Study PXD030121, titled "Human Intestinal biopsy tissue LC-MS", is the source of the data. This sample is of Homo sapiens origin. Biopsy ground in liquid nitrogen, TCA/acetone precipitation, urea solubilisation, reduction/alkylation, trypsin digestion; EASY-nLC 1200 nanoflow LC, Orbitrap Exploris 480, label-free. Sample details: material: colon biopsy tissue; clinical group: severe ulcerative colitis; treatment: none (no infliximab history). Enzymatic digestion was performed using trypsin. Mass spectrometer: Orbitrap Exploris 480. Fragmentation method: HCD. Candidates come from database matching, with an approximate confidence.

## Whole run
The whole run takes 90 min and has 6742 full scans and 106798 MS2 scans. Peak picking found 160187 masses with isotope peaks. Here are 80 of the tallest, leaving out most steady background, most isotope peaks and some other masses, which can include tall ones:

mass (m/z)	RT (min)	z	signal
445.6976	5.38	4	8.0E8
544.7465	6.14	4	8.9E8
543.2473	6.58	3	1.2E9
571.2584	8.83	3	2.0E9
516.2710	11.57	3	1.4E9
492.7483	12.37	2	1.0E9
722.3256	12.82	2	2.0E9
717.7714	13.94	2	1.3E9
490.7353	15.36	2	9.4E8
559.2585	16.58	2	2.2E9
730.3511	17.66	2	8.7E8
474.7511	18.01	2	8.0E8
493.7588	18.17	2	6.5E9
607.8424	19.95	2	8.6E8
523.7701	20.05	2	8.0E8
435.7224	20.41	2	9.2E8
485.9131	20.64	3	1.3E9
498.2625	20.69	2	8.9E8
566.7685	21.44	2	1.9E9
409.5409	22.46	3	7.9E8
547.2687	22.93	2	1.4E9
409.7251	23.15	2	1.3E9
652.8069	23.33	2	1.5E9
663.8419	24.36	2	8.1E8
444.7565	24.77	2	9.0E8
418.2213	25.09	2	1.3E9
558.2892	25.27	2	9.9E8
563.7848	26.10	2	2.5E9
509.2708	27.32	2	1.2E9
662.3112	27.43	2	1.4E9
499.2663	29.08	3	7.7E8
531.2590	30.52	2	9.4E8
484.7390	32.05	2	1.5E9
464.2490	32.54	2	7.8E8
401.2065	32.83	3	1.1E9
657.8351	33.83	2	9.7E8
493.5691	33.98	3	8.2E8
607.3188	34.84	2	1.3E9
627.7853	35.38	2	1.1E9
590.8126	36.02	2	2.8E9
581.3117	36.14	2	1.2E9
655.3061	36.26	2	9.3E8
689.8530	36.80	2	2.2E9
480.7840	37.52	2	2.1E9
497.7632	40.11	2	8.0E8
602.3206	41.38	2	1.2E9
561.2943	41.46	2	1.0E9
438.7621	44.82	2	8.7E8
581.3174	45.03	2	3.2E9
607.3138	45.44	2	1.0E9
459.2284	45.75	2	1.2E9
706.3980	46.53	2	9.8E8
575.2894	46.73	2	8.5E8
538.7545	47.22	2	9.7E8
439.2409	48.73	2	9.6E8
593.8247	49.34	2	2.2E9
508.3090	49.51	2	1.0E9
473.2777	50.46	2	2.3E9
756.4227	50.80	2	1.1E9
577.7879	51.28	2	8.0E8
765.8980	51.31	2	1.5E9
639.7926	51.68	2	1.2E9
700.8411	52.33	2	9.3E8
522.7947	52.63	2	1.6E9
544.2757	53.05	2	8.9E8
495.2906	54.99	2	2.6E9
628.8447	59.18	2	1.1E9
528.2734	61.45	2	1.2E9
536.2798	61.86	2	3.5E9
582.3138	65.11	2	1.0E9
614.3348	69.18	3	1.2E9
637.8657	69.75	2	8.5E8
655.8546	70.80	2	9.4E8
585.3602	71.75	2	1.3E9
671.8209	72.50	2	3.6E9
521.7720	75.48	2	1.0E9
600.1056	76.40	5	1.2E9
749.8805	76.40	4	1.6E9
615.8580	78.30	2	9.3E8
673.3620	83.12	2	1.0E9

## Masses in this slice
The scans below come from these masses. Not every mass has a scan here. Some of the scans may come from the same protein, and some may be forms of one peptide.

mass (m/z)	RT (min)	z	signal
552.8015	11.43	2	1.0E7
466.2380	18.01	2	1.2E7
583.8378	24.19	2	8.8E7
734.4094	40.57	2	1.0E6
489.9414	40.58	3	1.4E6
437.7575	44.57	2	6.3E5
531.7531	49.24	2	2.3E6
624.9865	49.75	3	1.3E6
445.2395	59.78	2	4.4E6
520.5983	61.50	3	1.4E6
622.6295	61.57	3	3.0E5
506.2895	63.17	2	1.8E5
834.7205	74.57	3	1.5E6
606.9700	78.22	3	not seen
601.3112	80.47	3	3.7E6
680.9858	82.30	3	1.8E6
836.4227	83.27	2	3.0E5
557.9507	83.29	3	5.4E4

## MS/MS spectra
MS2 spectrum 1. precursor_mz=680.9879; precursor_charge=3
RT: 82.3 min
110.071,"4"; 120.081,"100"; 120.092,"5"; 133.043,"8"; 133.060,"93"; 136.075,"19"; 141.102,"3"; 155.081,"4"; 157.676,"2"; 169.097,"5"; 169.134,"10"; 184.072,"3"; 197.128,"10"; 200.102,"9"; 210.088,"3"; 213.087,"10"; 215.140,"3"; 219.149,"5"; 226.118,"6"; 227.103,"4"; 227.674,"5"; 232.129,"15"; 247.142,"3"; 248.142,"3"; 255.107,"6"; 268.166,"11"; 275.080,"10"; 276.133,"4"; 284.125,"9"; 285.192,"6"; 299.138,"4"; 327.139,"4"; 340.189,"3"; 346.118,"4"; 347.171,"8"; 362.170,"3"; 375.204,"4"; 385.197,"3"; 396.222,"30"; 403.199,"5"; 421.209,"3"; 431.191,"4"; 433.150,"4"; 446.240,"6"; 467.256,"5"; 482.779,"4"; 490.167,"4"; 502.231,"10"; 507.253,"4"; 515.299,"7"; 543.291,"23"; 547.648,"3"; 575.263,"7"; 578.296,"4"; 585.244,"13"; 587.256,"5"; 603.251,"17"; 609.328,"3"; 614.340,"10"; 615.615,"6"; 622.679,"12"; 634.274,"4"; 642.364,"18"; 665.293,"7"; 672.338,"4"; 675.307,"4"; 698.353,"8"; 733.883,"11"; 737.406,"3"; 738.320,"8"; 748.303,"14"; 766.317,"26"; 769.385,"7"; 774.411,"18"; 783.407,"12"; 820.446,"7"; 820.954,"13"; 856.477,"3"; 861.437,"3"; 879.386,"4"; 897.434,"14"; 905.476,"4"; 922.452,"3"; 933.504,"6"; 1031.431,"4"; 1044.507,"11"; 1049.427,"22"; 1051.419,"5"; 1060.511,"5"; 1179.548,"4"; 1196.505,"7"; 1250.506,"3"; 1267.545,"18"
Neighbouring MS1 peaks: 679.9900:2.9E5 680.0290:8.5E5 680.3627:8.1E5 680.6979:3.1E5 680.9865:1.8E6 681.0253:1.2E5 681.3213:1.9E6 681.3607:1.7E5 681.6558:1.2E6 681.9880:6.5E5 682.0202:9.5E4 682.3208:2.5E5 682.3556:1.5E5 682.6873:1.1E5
Matched peaks: y1 133.060, y2 232.129, y4 507.253, y5 578.296, y7 774.411, b3 275.080, b4 346.118, b5 433.150, b6 490.167, b7 603.251, b8 766.317, b11 1049.427, b12 1196.505, b13 1267.545, y3-NH3 362.170, b7-H2O 585.244, b8-H2O 748.303, b11-H2O 1031.431, a7 575.263, a8 738.320, p-NH3^3 675.307, AP-CO internal 141.102, AP internal 169.097, PV-CO internal 169.134, PV internal 197.128, AQ internal 200.102, PD internal 213.087, FV-CO internal 219.149, FV internal 247.142, APV internal 268.166, QF internal 276.133, PDA internal 284.125, AQF internal 347.171, QFV internal 375.204, PVAQ internal 396.222, SGLY internal 421.209, PDAF internal 431.191, VAQF internal 446.240, PDAFA internal 502.231, PVAQF internal 543.291, PVAQFV internal 642.364, imm(F) 120.081, imm(C(cam)) 133.043, imm(Y) 136.075
Candidates, best first:
1. GGC(+57.02)ASGLYPDAFAPVAQFVN (prob. 99%)
Source protein: Neutrophil elastase (ELANE, P08246)

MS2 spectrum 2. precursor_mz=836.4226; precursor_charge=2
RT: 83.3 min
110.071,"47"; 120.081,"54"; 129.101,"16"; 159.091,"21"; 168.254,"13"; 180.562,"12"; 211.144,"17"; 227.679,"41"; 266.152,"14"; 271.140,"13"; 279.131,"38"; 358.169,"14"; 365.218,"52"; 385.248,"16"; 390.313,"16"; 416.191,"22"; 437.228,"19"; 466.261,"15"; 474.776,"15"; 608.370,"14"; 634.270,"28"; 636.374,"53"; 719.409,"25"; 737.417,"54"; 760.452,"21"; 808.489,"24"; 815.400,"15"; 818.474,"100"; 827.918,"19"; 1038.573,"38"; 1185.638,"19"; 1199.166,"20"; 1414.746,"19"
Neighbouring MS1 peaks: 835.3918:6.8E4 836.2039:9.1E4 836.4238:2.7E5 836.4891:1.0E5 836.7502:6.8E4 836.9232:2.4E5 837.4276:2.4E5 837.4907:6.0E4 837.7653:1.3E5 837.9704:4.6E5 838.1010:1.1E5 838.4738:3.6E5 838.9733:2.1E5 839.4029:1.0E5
Matched peaks: y2 279.131, y3 416.191, y8 1038.573, y9 1185.638, y11 1414.746, LWH internal 437.228, PLILWH internal 760.452, imm(H) 110.071, imm(F) 120.081, imm(W) 159.091
Candidates, best first:
1. C(+57.02)PTQFPLILWHPY (prob. 90%)
Source protein: Protein Niban 2 (NIBAN2, Q96TA1)

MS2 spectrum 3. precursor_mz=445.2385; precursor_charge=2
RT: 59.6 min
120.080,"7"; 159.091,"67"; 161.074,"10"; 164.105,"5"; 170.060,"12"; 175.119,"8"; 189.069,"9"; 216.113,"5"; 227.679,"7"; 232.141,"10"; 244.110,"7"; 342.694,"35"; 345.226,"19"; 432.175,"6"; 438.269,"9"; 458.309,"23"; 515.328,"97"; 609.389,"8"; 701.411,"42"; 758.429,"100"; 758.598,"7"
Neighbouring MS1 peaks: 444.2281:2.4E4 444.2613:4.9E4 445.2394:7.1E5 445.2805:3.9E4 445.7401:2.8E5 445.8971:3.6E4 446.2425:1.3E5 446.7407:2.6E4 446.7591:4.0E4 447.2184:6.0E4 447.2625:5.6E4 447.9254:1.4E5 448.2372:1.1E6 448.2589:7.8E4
Matched peaks: y1 175.119, y2 232.141, y3 345.226, y4 458.309, y5 515.328, y6 701.411, y7 758.429, b2 189.069, b4 432.175, y6-NH3^2 342.694, a2 161.074, GW-CO internal 216.113, GW internal 244.110, imm(W) 159.091
Candidates, best first:
1. MGWGLLGR (prob. 99%)
Source protein: Neutrophil elastase (ELANE, P08246)

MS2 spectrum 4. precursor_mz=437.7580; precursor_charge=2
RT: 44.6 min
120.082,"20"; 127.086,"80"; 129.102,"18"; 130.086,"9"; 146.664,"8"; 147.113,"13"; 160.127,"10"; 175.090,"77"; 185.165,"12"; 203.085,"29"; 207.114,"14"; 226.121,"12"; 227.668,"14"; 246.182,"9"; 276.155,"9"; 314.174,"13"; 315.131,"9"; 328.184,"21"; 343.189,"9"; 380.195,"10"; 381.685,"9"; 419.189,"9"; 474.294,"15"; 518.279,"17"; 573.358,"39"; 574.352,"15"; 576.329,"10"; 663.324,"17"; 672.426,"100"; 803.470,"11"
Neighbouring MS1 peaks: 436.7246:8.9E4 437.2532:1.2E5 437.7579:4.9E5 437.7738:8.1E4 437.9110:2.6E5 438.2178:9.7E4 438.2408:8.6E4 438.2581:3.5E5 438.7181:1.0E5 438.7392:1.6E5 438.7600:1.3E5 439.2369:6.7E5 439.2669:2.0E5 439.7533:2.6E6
Matched peaks: y1 147.113, y2 246.182, y4 474.294, y5 573.358, y6 672.426, y7 803.470, b2 203.085, y1-H2O 129.102, y1-NH3 130.086, a2 175.090, VVD internal 314.174
Candidates, best first:
1. AMVVDLVK (prob. 99%)
Source protein: Phospholipid-transporting ATPase IC (ATP8B1, O43520)

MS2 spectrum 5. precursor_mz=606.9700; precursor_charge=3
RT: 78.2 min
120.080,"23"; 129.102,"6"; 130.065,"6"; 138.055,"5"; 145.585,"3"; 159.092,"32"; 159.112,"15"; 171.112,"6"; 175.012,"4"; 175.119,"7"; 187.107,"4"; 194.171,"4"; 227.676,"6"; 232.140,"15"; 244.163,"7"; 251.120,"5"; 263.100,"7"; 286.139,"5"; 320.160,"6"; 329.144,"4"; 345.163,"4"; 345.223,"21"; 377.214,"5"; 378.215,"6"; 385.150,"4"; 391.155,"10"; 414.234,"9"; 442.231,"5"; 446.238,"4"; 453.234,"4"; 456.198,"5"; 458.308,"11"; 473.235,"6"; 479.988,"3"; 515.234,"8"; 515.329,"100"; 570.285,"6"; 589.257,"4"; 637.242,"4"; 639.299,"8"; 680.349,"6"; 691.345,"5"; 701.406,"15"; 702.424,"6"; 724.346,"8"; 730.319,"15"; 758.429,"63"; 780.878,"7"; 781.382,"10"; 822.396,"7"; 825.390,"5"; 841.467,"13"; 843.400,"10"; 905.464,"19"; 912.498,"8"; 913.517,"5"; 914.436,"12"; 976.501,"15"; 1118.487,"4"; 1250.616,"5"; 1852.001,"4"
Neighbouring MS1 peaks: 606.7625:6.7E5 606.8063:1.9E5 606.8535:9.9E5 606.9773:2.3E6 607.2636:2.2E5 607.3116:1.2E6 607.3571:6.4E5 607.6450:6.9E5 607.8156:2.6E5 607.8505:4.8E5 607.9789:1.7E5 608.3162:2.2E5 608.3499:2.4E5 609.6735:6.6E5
Relative to scan 3, the neutral mass is about 929.43 Da heavier. Shared peaks include that scan's y1, y2, y3, y4, y5, y6 and y7. Moved by the same mass: scan 3's b2 to 1118.487 (b11 here).
Matched peaks: y1 175.119, y2 232.140, y3 345.223, y4 458.308, y5 515.329, y6 701.406, y7 758.429, y8 905.464, y8^2 453.234, y9 976.501, b2 171.112, b3 286.139, b5 442.231, b6 570.285, b7 730.319, b8 843.400, b9 914.436, b11 1118.487, y8-CH4SO 841.467, y9-CH4SO 912.498, b8-H2O 825.390, a5 414.234, GN(+0.98)GV internal 329.144, imm(W) 159.092
Candidates, best first:
1. LGN(+0.98)GVQC(+57.02)LAM(+15.99)GWGLLGR (prob. 98%)
Source protein: Neutrophil elastase (ELANE, P08246)

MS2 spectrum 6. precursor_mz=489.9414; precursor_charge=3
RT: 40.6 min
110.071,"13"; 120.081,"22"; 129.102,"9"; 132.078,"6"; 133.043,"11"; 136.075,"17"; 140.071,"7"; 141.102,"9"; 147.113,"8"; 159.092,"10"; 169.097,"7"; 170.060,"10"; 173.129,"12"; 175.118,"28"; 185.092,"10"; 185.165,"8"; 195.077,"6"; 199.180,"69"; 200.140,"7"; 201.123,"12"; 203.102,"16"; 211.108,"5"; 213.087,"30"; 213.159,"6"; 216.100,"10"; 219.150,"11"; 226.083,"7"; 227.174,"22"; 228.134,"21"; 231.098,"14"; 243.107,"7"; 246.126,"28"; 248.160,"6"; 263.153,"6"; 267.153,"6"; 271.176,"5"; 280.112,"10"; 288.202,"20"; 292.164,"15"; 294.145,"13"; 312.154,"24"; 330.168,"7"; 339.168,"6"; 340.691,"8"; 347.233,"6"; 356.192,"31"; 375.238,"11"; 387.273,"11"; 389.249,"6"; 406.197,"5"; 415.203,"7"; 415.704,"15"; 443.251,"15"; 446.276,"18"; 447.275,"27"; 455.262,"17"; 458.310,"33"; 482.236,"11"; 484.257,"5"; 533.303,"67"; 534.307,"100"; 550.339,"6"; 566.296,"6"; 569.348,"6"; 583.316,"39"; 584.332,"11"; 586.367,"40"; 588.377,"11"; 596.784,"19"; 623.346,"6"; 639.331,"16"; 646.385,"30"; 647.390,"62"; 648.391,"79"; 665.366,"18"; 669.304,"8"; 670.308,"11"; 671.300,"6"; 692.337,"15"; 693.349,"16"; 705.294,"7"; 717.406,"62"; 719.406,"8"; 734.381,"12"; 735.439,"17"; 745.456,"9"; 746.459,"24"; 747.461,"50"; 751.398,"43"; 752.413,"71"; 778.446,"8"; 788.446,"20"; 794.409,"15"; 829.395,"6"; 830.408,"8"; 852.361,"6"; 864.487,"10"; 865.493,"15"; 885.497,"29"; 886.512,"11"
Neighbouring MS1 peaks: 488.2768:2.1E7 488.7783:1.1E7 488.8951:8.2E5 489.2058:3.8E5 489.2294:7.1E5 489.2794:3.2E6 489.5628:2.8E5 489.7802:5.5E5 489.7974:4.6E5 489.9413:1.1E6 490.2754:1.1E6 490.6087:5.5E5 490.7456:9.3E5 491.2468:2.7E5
Matched peaks: y1 175.118, y2 288.202, y3 387.273, y4 458.310, y5 586.367, y6 717.406, y7 788.446, y8 885.497, y8^2 443.251, b2 228.134, b3 356.192, b4 455.262, b5 583.316, y2-NH3 271.176, b2-NH3 211.108, b3-NH3 339.168, b5-NH3 566.296, b7-NH3 734.381, a2 200.140
Candidates, best first:
1. VQQVQPAMQAVIR (prob. 99%)
Source protein: Protein Niban 2 (NIBAN2, Q96TA1)

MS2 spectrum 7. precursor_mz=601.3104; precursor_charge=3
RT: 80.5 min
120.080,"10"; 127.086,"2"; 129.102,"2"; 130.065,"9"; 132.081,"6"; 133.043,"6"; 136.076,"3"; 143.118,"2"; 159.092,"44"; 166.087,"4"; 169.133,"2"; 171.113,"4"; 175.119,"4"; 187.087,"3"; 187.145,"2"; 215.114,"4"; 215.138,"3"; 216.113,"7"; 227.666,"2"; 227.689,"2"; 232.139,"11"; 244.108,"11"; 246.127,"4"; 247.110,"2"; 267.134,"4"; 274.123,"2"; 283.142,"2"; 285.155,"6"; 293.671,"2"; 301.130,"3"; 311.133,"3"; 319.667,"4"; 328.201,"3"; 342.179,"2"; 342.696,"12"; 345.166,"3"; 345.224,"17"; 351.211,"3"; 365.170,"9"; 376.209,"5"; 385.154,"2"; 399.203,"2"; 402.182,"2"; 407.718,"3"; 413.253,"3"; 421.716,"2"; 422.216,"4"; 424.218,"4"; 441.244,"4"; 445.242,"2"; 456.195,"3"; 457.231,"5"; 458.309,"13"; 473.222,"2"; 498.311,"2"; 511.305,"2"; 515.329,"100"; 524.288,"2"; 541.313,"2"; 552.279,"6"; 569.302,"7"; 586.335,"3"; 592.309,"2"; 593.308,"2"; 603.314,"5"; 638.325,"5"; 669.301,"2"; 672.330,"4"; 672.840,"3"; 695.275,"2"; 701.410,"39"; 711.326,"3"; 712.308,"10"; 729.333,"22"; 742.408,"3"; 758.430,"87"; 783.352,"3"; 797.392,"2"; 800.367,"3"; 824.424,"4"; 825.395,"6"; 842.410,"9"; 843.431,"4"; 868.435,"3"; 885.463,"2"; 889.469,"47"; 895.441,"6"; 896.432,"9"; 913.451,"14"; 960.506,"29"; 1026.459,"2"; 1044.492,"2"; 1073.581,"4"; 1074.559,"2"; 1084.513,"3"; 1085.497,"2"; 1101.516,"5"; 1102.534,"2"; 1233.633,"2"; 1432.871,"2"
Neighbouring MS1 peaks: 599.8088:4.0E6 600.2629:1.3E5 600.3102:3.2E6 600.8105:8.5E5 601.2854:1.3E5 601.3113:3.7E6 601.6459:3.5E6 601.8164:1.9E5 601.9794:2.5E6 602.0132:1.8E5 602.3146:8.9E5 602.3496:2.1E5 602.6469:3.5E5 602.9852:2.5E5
Against scan 3, the neutral mass is about 912.45 Da heavier. Shared peaks include scan 3's y1, y2, y3, y4, y5, y6 and y7. Moved by the same mass: scan 3's b2 to 1101.516 (b11 here).
Matched peaks: y1 175.119, y2 232.139, y3 345.224, y4 458.309, y5 515.329, y6 701.410, y6^2 351.211, y7 758.430, y8 889.469, y8^2 445.242, y9 960.506, y10 1073.581, y11 1233.633, b2 171.113, b3 285.155, b4 342.179, b5 441.244, b6 569.302, b7 729.333, b8 842.410, b9 913.451, b10 1044.492, b11 1101.516, y2-NH3 215.114, y3-NH3 328.201, y6-NH3^2 342.696, b5-NH3 424.218, b6-NH3 552.279, b7-H2O 711.326, b7-NH3 712.308, b8-NH3 825.395, b9-H2O 895.441, b9-NH3 896.432, a2 143.118, a5 413.253, a9 885.463, GW-CO internal 216.113, GW internal 244.108, C(+57.02)L-CO internal 246.127, C(+57.02)L internal 274.123, GWG internal 301.130, QC(+57.02)L internal 402.182, imm(C(cam)) 133.043, imm(W) 159.092
Candidates, best first:
1. LGNGVQC(+57.02)LAMGWGLLGR (prob. 99%)
Source protein: Neutrophil elastase (ELANE, P08246)

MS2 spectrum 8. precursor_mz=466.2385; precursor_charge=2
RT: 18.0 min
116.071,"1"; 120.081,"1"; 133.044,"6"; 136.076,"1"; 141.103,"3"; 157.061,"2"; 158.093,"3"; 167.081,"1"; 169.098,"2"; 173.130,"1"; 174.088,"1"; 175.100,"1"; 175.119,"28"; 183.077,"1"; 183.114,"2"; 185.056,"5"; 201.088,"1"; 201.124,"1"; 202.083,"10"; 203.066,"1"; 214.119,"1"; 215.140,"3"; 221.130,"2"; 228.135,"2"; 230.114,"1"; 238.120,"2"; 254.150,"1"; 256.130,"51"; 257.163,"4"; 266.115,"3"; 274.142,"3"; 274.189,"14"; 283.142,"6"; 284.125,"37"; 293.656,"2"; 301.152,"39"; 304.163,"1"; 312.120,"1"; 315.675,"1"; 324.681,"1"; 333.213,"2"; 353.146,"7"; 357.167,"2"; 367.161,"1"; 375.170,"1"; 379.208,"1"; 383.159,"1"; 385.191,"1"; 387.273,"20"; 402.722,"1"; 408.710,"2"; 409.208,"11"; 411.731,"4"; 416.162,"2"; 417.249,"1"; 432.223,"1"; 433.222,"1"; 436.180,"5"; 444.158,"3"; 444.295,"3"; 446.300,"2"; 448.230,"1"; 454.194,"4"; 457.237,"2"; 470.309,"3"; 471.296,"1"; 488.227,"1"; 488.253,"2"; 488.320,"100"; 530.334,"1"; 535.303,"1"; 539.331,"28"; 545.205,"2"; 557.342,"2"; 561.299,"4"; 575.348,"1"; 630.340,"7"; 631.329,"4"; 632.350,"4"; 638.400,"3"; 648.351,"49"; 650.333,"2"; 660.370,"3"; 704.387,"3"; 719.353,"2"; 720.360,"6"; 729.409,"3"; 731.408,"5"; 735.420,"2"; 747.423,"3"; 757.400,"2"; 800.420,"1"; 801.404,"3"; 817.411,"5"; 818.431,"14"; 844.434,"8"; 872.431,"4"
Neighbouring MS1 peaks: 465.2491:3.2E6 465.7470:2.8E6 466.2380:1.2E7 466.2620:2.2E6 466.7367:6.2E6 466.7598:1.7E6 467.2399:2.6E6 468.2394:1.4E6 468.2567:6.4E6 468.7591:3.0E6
Matched peaks: y1 175.119, y2 274.189, y3 387.273, y4 488.320, y5 648.351, y5^2 324.681, y6 747.423, y7 844.434, b2 185.056, b3 284.125, b4 444.158, b5 545.205, y1-NH3 158.093, y2-NH3 257.163, y4-H2O 470.309, y4-NH3 471.296, y5-H2O 630.340, y5-NH3 631.329, y5-H2O^2 315.675, y6-H2O 729.409, b3-H2O 266.115, a2 157.061, a3 256.130, a4 416.162, p-H2O^2 457.237, TL internal 215.140, C(+57.02)TL internal 375.170, imm(C(cam)) 133.044
Candidates, best first:
1. SN(-17.03)VC(+57.02)TLVR (prob. 75%)
2. something else (prob. 25%)
Source protein: Neutrophil elastase (ELANE, P08246), if the peptide is right

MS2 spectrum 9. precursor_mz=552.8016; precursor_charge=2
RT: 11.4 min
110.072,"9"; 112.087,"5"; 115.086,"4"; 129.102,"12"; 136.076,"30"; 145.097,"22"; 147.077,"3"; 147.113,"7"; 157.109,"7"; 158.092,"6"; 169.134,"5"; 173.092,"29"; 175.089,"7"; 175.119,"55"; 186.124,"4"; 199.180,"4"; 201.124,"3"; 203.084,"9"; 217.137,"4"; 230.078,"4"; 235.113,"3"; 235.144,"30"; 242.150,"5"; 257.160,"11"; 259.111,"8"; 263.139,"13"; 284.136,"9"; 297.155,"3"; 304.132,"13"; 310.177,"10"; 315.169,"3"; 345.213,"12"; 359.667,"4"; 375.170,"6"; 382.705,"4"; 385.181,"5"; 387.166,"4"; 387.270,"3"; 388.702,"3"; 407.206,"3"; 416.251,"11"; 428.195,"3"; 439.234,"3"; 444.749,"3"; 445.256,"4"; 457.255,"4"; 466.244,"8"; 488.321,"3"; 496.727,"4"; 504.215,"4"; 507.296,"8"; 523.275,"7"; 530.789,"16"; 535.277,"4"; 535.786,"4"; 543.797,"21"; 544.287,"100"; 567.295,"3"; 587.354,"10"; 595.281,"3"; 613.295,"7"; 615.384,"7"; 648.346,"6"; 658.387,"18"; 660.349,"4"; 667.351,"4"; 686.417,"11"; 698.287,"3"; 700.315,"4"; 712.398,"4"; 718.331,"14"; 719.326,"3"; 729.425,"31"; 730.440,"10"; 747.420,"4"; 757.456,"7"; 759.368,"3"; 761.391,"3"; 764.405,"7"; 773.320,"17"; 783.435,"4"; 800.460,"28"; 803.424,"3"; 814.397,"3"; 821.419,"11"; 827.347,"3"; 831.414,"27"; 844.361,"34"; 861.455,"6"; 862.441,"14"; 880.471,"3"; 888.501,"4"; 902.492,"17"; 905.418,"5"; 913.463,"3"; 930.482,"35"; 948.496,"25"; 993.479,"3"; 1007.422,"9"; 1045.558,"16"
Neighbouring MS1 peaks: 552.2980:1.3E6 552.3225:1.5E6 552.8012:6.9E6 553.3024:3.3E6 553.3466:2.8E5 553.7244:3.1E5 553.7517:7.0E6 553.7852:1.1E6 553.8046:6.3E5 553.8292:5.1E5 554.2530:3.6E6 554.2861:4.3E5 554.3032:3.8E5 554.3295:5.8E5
Matched peaks: y1 175.119, y3 387.270, y4 488.321, y5 648.346, y6 747.420, y7 861.455, y8 948.496, b4 457.255, b6 718.331, b6^2 359.667, b7 831.414, b8 930.482, y1-H2O 157.109, y1-NH3 158.092, y2-NH3 257.160, y8-NH3^2 466.244, b4-H2O 439.234, b6-H2O 700.315, b7-NH3 814.397, b7-H2O^2 407.206, b8-NH3 913.463, a7 803.424, a8 902.492, p-H2O^2 543.797, p-NH3^2 544.287, C(+57.02)TL internal 375.170, imm(R-NH3) 112.087
Candidates, best first:
1. RSNVC(+57.02)TLVR (prob. 99%)
Source protein: Neutrophil elastase (ELANE, P08246)

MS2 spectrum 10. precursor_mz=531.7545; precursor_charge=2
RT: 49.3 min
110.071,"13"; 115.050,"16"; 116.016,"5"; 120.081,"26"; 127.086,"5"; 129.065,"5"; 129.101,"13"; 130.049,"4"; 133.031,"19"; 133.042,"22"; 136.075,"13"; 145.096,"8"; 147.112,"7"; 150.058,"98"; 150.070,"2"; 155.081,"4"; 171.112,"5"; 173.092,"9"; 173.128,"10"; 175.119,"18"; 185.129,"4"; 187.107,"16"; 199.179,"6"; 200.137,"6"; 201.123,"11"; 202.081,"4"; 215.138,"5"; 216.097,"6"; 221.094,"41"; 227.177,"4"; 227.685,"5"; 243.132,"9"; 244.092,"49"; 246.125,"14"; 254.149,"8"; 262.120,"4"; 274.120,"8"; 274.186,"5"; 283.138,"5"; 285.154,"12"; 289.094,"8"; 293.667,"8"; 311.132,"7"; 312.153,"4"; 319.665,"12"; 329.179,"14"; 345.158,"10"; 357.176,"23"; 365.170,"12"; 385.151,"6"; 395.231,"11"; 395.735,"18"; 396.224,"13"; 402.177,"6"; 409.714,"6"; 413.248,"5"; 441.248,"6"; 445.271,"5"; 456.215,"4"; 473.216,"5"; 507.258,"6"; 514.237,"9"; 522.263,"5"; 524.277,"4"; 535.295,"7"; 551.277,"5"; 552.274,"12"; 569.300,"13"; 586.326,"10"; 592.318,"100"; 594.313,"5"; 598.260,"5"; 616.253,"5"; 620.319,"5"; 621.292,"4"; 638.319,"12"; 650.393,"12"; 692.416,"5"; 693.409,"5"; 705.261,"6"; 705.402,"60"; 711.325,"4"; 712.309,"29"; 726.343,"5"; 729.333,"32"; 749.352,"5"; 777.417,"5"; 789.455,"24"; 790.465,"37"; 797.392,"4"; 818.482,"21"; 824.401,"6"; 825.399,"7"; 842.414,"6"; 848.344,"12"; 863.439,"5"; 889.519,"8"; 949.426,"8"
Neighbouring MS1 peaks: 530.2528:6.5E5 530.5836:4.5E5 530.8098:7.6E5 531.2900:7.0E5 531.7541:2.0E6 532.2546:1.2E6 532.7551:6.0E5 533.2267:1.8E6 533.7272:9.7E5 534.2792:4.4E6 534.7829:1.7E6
Relative to scan 7, this peptide measures about 739.41 Da lighter. Shared peaks include scan 7's b2, b3, b5, b6, b7 and b8. Shifted by that mass: scan 7's y8 to 150.058 (y1 here), y9 to 221.094 (y2 here).
Matched peaks: y1 150.058, y2 221.094, y9 949.426, b2 171.112, b3 285.154, b5 441.248, b6 569.300, b7 729.333, b8 842.414, b6-NH3 552.274, b7-H2O 711.325, b7-NH3 712.309, b8-H2O 824.401, a5 413.248, C(+57.02)LA internal 345.158, QC(+57.02)L internal 402.177, QC(+57.02)LA internal 473.216, imm(C(cam)) 133.042
Candidates, best first:
1. LGNGVQC(+57.02)LAM (prob. 99%)
Source protein: Neutrophil elastase (ELANE, P08246)

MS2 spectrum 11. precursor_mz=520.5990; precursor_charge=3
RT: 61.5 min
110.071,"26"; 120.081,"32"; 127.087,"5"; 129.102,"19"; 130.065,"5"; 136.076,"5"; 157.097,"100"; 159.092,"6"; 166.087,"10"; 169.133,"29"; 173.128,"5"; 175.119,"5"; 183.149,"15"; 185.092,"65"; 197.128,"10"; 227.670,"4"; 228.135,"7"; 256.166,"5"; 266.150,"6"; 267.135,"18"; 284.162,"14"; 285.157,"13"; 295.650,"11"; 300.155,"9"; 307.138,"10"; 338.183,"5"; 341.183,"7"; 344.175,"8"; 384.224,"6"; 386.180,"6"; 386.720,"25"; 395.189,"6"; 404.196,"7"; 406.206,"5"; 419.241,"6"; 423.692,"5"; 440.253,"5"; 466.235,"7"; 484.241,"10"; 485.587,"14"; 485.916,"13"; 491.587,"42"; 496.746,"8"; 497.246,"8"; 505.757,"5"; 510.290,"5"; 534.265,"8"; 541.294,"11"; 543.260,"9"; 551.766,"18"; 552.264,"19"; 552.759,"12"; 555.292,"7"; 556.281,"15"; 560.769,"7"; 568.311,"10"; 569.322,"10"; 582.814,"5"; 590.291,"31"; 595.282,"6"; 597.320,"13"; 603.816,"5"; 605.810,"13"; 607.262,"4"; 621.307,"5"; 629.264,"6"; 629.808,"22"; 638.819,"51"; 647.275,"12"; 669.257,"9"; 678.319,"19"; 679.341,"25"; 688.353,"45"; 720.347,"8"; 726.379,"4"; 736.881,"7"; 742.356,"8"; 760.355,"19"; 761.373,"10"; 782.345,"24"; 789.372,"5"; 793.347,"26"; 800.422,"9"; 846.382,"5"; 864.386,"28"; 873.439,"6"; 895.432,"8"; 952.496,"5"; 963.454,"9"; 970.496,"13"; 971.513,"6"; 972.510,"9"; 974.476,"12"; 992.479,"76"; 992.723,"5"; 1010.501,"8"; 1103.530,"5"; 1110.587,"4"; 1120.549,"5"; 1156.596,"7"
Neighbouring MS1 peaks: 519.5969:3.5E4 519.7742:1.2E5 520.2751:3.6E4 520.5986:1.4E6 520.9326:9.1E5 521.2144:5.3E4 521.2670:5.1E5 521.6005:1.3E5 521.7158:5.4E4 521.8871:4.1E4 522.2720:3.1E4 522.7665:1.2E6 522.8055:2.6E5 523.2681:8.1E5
Matched peaks: y1 175.119, y2 338.183, y5 621.307, y6 678.319, y7 793.347, y8 864.386, y9 963.454, y13^2 688.353, y14^2 736.881, y14^3 491.587, b2 185.092, b5 484.241, b6 597.320, y8-H2O 846.382, y8-H2O^2 423.692, y13-H2O^2 679.341, b4-H2O 395.189, b5-H2O 466.235, a2 157.097, LDA internal 300.155, PLDAI internal 510.290, imm(Y) 136.076
Candidates, best first:
1. SPLDAIVADGT(-18.01)AEYR (prob. 60%)
2. SPLDAIVADGTAE(-18.01)YR (prob. 30%)
3. something else (prob. 10%)
The peaks do not settle the modification site.
Source protein: Phospholipid-transporting ATPase IC (ATP8B1, O43520)

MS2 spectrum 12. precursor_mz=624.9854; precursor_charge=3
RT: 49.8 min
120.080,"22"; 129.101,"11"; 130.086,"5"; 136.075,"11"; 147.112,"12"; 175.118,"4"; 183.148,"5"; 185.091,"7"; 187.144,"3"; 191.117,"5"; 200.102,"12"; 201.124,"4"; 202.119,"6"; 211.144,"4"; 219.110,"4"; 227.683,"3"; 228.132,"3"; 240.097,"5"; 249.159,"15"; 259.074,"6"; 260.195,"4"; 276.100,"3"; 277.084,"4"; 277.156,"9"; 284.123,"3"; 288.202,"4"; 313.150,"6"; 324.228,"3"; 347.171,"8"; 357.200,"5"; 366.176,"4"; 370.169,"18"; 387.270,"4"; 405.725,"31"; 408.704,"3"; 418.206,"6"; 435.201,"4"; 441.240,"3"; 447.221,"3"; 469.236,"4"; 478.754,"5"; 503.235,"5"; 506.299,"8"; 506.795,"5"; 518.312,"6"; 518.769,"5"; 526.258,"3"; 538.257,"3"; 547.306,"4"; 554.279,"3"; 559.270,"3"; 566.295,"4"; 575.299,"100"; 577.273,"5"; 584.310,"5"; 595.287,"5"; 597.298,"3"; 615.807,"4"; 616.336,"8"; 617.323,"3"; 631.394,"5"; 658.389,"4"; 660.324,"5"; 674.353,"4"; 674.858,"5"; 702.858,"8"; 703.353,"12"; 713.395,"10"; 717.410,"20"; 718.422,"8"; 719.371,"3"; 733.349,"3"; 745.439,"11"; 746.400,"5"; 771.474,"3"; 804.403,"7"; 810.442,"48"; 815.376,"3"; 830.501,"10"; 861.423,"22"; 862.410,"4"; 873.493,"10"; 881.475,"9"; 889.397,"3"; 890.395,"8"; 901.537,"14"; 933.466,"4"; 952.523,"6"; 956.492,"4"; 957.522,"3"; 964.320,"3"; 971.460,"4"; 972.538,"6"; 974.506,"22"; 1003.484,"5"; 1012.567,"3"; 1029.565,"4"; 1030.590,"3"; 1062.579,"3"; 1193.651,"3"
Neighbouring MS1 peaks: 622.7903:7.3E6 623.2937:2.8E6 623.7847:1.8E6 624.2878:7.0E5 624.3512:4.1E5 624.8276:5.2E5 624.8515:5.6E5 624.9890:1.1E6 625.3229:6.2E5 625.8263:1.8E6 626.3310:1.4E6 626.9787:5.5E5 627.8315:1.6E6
Matched peaks: y1 175.118, y6 616.336, y7 713.395, y7^2 357.200, y8 810.442, y8^2 405.725, y9 881.475, y9^2 441.240, y10 952.523, y15^2 674.353, y16^2 702.858, b2 185.091, b3 313.150, b4 370.169, b5 469.236, b6 526.258, y15^2 isotope 674.858
Candidates, best first:
1. (+42.01)-AAQGVGPGPGSAAPPGLEAAR (prob. 99%)
Source protein: Mitotic-spindle organizing protein 2A (MZT2A, Q6P582) (or a close relative)

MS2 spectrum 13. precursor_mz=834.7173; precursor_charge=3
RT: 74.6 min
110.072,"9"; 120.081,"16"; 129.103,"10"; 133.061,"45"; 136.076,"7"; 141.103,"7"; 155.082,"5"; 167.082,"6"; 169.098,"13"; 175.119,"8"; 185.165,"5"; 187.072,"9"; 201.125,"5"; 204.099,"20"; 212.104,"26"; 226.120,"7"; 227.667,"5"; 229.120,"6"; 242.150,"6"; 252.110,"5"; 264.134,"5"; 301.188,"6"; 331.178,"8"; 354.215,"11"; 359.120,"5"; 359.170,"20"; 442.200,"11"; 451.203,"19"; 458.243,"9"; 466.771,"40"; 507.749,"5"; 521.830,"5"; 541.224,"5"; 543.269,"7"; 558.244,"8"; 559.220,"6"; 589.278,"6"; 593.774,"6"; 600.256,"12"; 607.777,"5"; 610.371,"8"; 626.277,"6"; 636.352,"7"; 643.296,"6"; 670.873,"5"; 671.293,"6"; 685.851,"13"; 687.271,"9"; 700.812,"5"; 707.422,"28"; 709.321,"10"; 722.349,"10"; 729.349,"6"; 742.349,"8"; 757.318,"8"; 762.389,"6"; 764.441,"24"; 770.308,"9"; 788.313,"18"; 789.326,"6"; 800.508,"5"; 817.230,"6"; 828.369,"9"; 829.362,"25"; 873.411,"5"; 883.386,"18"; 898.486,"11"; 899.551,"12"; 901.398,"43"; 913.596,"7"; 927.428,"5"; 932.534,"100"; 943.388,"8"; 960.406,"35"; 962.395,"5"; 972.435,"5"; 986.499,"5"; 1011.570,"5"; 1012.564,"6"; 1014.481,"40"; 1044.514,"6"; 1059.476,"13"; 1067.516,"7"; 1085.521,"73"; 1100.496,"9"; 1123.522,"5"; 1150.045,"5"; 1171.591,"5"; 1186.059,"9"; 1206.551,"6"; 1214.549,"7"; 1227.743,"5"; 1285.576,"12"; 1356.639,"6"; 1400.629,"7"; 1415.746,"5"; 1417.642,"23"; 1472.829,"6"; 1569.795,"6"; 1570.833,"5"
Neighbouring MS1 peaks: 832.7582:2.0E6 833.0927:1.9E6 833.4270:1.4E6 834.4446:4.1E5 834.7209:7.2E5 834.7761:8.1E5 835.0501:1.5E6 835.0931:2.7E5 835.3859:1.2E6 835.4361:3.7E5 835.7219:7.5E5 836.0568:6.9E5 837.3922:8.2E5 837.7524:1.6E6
Matched peaks: y1 133.061, y2 204.099, y5 600.256, y6 671.293, y8 829.362, y9 960.406, y10 1059.476, y11 1206.551, y13 1417.642, y13^2 709.321, b3 252.110, b7 687.271, b8 788.313, b9 901.398, b9^2 451.203, b10 1014.481, b10^2 507.749, b11 1085.521, b11^2 543.269, b14^2 722.349, b21^2 1100.496, b22^2 1150.045, y2-NH3 187.072, y9-NH3 943.388, y13-NH3 1400.629, y13-NH3^2 700.812, y22-NH3^2 1186.059, y23-NH3^2 1214.549, b8-H2O 770.308, b9-H2O 883.386, b9-H2O^2 442.200, b11-H2O 1067.516, a9 873.411, AP-CO internal 141.103, AP internal 169.098, PN internal 212.104, PNF internal 359.170, PNFV internal 458.243, PNFVM internal 589.278, imm(H) 110.072, imm(F) 120.081
Candidates, best first:
1. GGHFC(+57.02)GATLIAPNFVMSAAHC(+57.02)VAN (prob. 99%)
Source protein: Neutrophil elastase (ELANE, P08246)

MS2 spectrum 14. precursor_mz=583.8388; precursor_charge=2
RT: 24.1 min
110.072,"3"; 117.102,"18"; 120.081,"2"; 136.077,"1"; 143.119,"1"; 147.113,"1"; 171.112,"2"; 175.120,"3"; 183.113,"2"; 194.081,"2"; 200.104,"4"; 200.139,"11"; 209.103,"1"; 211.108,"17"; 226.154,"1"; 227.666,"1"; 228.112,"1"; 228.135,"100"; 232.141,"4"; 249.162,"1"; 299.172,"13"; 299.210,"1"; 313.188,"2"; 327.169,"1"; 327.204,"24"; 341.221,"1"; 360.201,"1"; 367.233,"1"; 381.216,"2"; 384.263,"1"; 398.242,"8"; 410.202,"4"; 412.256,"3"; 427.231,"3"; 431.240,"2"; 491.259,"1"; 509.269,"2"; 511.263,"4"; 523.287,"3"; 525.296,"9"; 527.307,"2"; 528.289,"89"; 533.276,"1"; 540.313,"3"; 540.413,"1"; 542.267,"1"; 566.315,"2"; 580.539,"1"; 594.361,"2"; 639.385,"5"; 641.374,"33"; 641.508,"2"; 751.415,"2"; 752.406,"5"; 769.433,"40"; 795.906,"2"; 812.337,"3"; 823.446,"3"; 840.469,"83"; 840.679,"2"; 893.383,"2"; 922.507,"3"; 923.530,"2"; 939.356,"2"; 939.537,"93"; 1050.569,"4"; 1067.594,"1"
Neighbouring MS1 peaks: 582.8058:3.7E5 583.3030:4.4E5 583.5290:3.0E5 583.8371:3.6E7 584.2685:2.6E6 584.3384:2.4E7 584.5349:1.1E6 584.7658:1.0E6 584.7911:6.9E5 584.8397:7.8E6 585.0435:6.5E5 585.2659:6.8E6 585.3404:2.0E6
Matched peaks: y1 175.120, y2 232.141, y3 360.201, y4 431.240, y5 528.289, y6 641.374, y7 769.433, y8 840.469, y9 939.537, y10 1067.594, b2 228.135, b3 327.204, b4 398.242, b6 639.385, y5-NH3 511.263, y7-NH3 752.406, y8-NH3 823.446, y9-NH3 922.507, y10-NH3 1050.569, b2-NH3 211.108, b4-NH3 381.216, b5-NH3 509.269, a2 200.139, a3 299.210, VA-CO internal 143.119, VA internal 171.112, AQ internal 200.104, QVA internal 299.172, AQL internal 313.188, VAQL internal 412.256, QVAQ internal 427.231
Candidates, best first:
1. VQVAQLPAQGR (prob. 99%)
Source protein: Neutrophil elastase (ELANE, P08246)

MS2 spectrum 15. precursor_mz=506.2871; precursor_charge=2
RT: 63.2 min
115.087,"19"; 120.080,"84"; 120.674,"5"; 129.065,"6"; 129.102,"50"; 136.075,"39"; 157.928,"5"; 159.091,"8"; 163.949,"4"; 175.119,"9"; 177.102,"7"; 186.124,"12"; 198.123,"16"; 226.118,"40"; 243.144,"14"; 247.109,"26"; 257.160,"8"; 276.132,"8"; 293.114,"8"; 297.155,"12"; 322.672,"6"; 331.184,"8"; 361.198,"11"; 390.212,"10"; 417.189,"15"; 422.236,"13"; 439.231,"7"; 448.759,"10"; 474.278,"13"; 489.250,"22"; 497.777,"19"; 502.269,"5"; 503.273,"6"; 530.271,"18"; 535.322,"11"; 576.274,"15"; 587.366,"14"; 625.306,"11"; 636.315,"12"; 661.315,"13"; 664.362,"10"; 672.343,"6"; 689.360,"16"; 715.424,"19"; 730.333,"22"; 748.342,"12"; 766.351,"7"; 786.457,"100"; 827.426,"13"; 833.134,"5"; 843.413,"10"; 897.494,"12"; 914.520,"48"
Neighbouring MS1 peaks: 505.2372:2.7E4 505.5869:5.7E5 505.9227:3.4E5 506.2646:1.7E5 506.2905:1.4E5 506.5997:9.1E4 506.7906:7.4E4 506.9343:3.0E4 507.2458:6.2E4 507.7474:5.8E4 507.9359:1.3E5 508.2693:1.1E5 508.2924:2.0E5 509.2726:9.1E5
Matched peaks: y1 175.119, y2 361.198, y3 474.278, y4 587.366, y5 715.424, y6 786.457, y7 914.520, b2 226.118, b3 297.155, y7-NH3 897.494, a2 198.123, p-NH3^2 497.777, imm(W) 159.091
Candidates, best first:
1. PQAQLLWR (prob. 99%)
Source protein: Protein Niban 2 (NIBAN2, Q96TA1)

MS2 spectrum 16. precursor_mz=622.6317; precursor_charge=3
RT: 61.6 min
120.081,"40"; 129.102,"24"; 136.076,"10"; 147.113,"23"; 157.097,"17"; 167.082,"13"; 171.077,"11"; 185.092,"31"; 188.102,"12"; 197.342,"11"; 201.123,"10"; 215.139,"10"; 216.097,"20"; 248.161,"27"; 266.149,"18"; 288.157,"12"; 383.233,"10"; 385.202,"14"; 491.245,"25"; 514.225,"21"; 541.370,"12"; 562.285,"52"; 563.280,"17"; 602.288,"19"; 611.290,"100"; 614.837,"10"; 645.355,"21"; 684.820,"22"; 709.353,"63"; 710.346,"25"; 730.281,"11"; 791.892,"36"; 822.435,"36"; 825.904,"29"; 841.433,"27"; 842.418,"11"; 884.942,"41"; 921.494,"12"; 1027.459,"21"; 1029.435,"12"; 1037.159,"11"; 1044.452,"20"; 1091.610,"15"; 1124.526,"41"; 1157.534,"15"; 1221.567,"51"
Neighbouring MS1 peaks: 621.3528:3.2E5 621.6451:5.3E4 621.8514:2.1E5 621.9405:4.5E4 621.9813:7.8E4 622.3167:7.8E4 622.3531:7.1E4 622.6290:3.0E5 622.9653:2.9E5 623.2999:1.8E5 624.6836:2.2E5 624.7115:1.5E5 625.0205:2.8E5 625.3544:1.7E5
Matched peaks: y1 147.113, y2 248.161, y5 491.245, y6 562.285, y7 709.353, y8 822.435, y9 921.494, y11 1091.610, y12^2 614.837, y15^2 825.904, b2 216.097, b9 1044.452, b10 1157.534, y1-H2O 129.102, b9-NH3^2 514.225, a2 188.102, imm(F) 120.081
Candidates, best first:
1. NTDFC(+57.02)HGLVIFAGADTK (prob. 99%)
Source protein: Phospholipid-transporting ATPase IC (ATP8B1, O43520)

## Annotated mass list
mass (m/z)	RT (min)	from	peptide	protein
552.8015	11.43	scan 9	RSNVC(+57.02)TLVR	ELANE
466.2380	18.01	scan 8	SN(-17.03)VC(+57.02)TLVR (uncertain)	ELANE, if the peptide is right
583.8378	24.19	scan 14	VQVAQLPAQGR	ELANE
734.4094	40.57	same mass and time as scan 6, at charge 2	VQQVQPAMQAVIR	NIBAN2
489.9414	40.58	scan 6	VQQVQPAMQAVIR	NIBAN2
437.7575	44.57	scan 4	AMVVDLVK	ATP8B1
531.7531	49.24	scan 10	LGNGVQC(+57.02)LAM	ELANE
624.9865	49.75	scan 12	(+42.01)-AAQGVGPGPGSAAPPGLEAAR	MZT2A (or a close relative)
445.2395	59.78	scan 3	MGWGLLGR	ELANE
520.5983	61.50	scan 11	SPLDAIVADGT(-18.01)AEYR (site uncertain)	ATP8B1
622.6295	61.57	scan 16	NTDFC(+57.02)HGLVIFAGADTK	ATP8B1
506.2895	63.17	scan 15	PQAQLLWR	NIBAN2
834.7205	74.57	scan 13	GGHFC(+57.02)GATLIAPNFVMSAAHC(+57.02)VAN	ELANE
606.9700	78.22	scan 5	LGN(+0.98)GVQC(+57.02)LAM(+15.99)GWGLLGR	ELANE
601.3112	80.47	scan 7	LGNGVQC(+57.02)LAMGWGLLGR	ELANE
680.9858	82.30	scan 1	GGC(+57.02)ASGLYPDAFAPVAQFVN	ELANE
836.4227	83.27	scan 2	C(+57.02)PTQFPLILWHPY	NIBAN2
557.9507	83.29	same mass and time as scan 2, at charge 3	C(+57.02)PTQFPLILWHPY	NIBAN2

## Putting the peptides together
- Scans 1, 3, 5, 7, 9, 10, 13 and 14: 7 peptides of Neutrophil elastase (ELANE, P08246). These scans cover residues 51-74, 133-143, 145-161, 183-191 and 221-240 of its 267 residues. Scan 8 may belong here too.
- Scans 2, 6 and 15: 3 peptides of Protein Niban 2 (NIBAN2, Q96TA1). These scans cover residues 54-61, 154-166 and 294-306 of its 746 residues.
- Scans 4, 11 and 16: 3 peptides of Phospholipid-transporting ATPase IC (ATP8B1, O43520). These scans cover residues 302-318, 874-881 and 1232-1246 of its 1251 residues.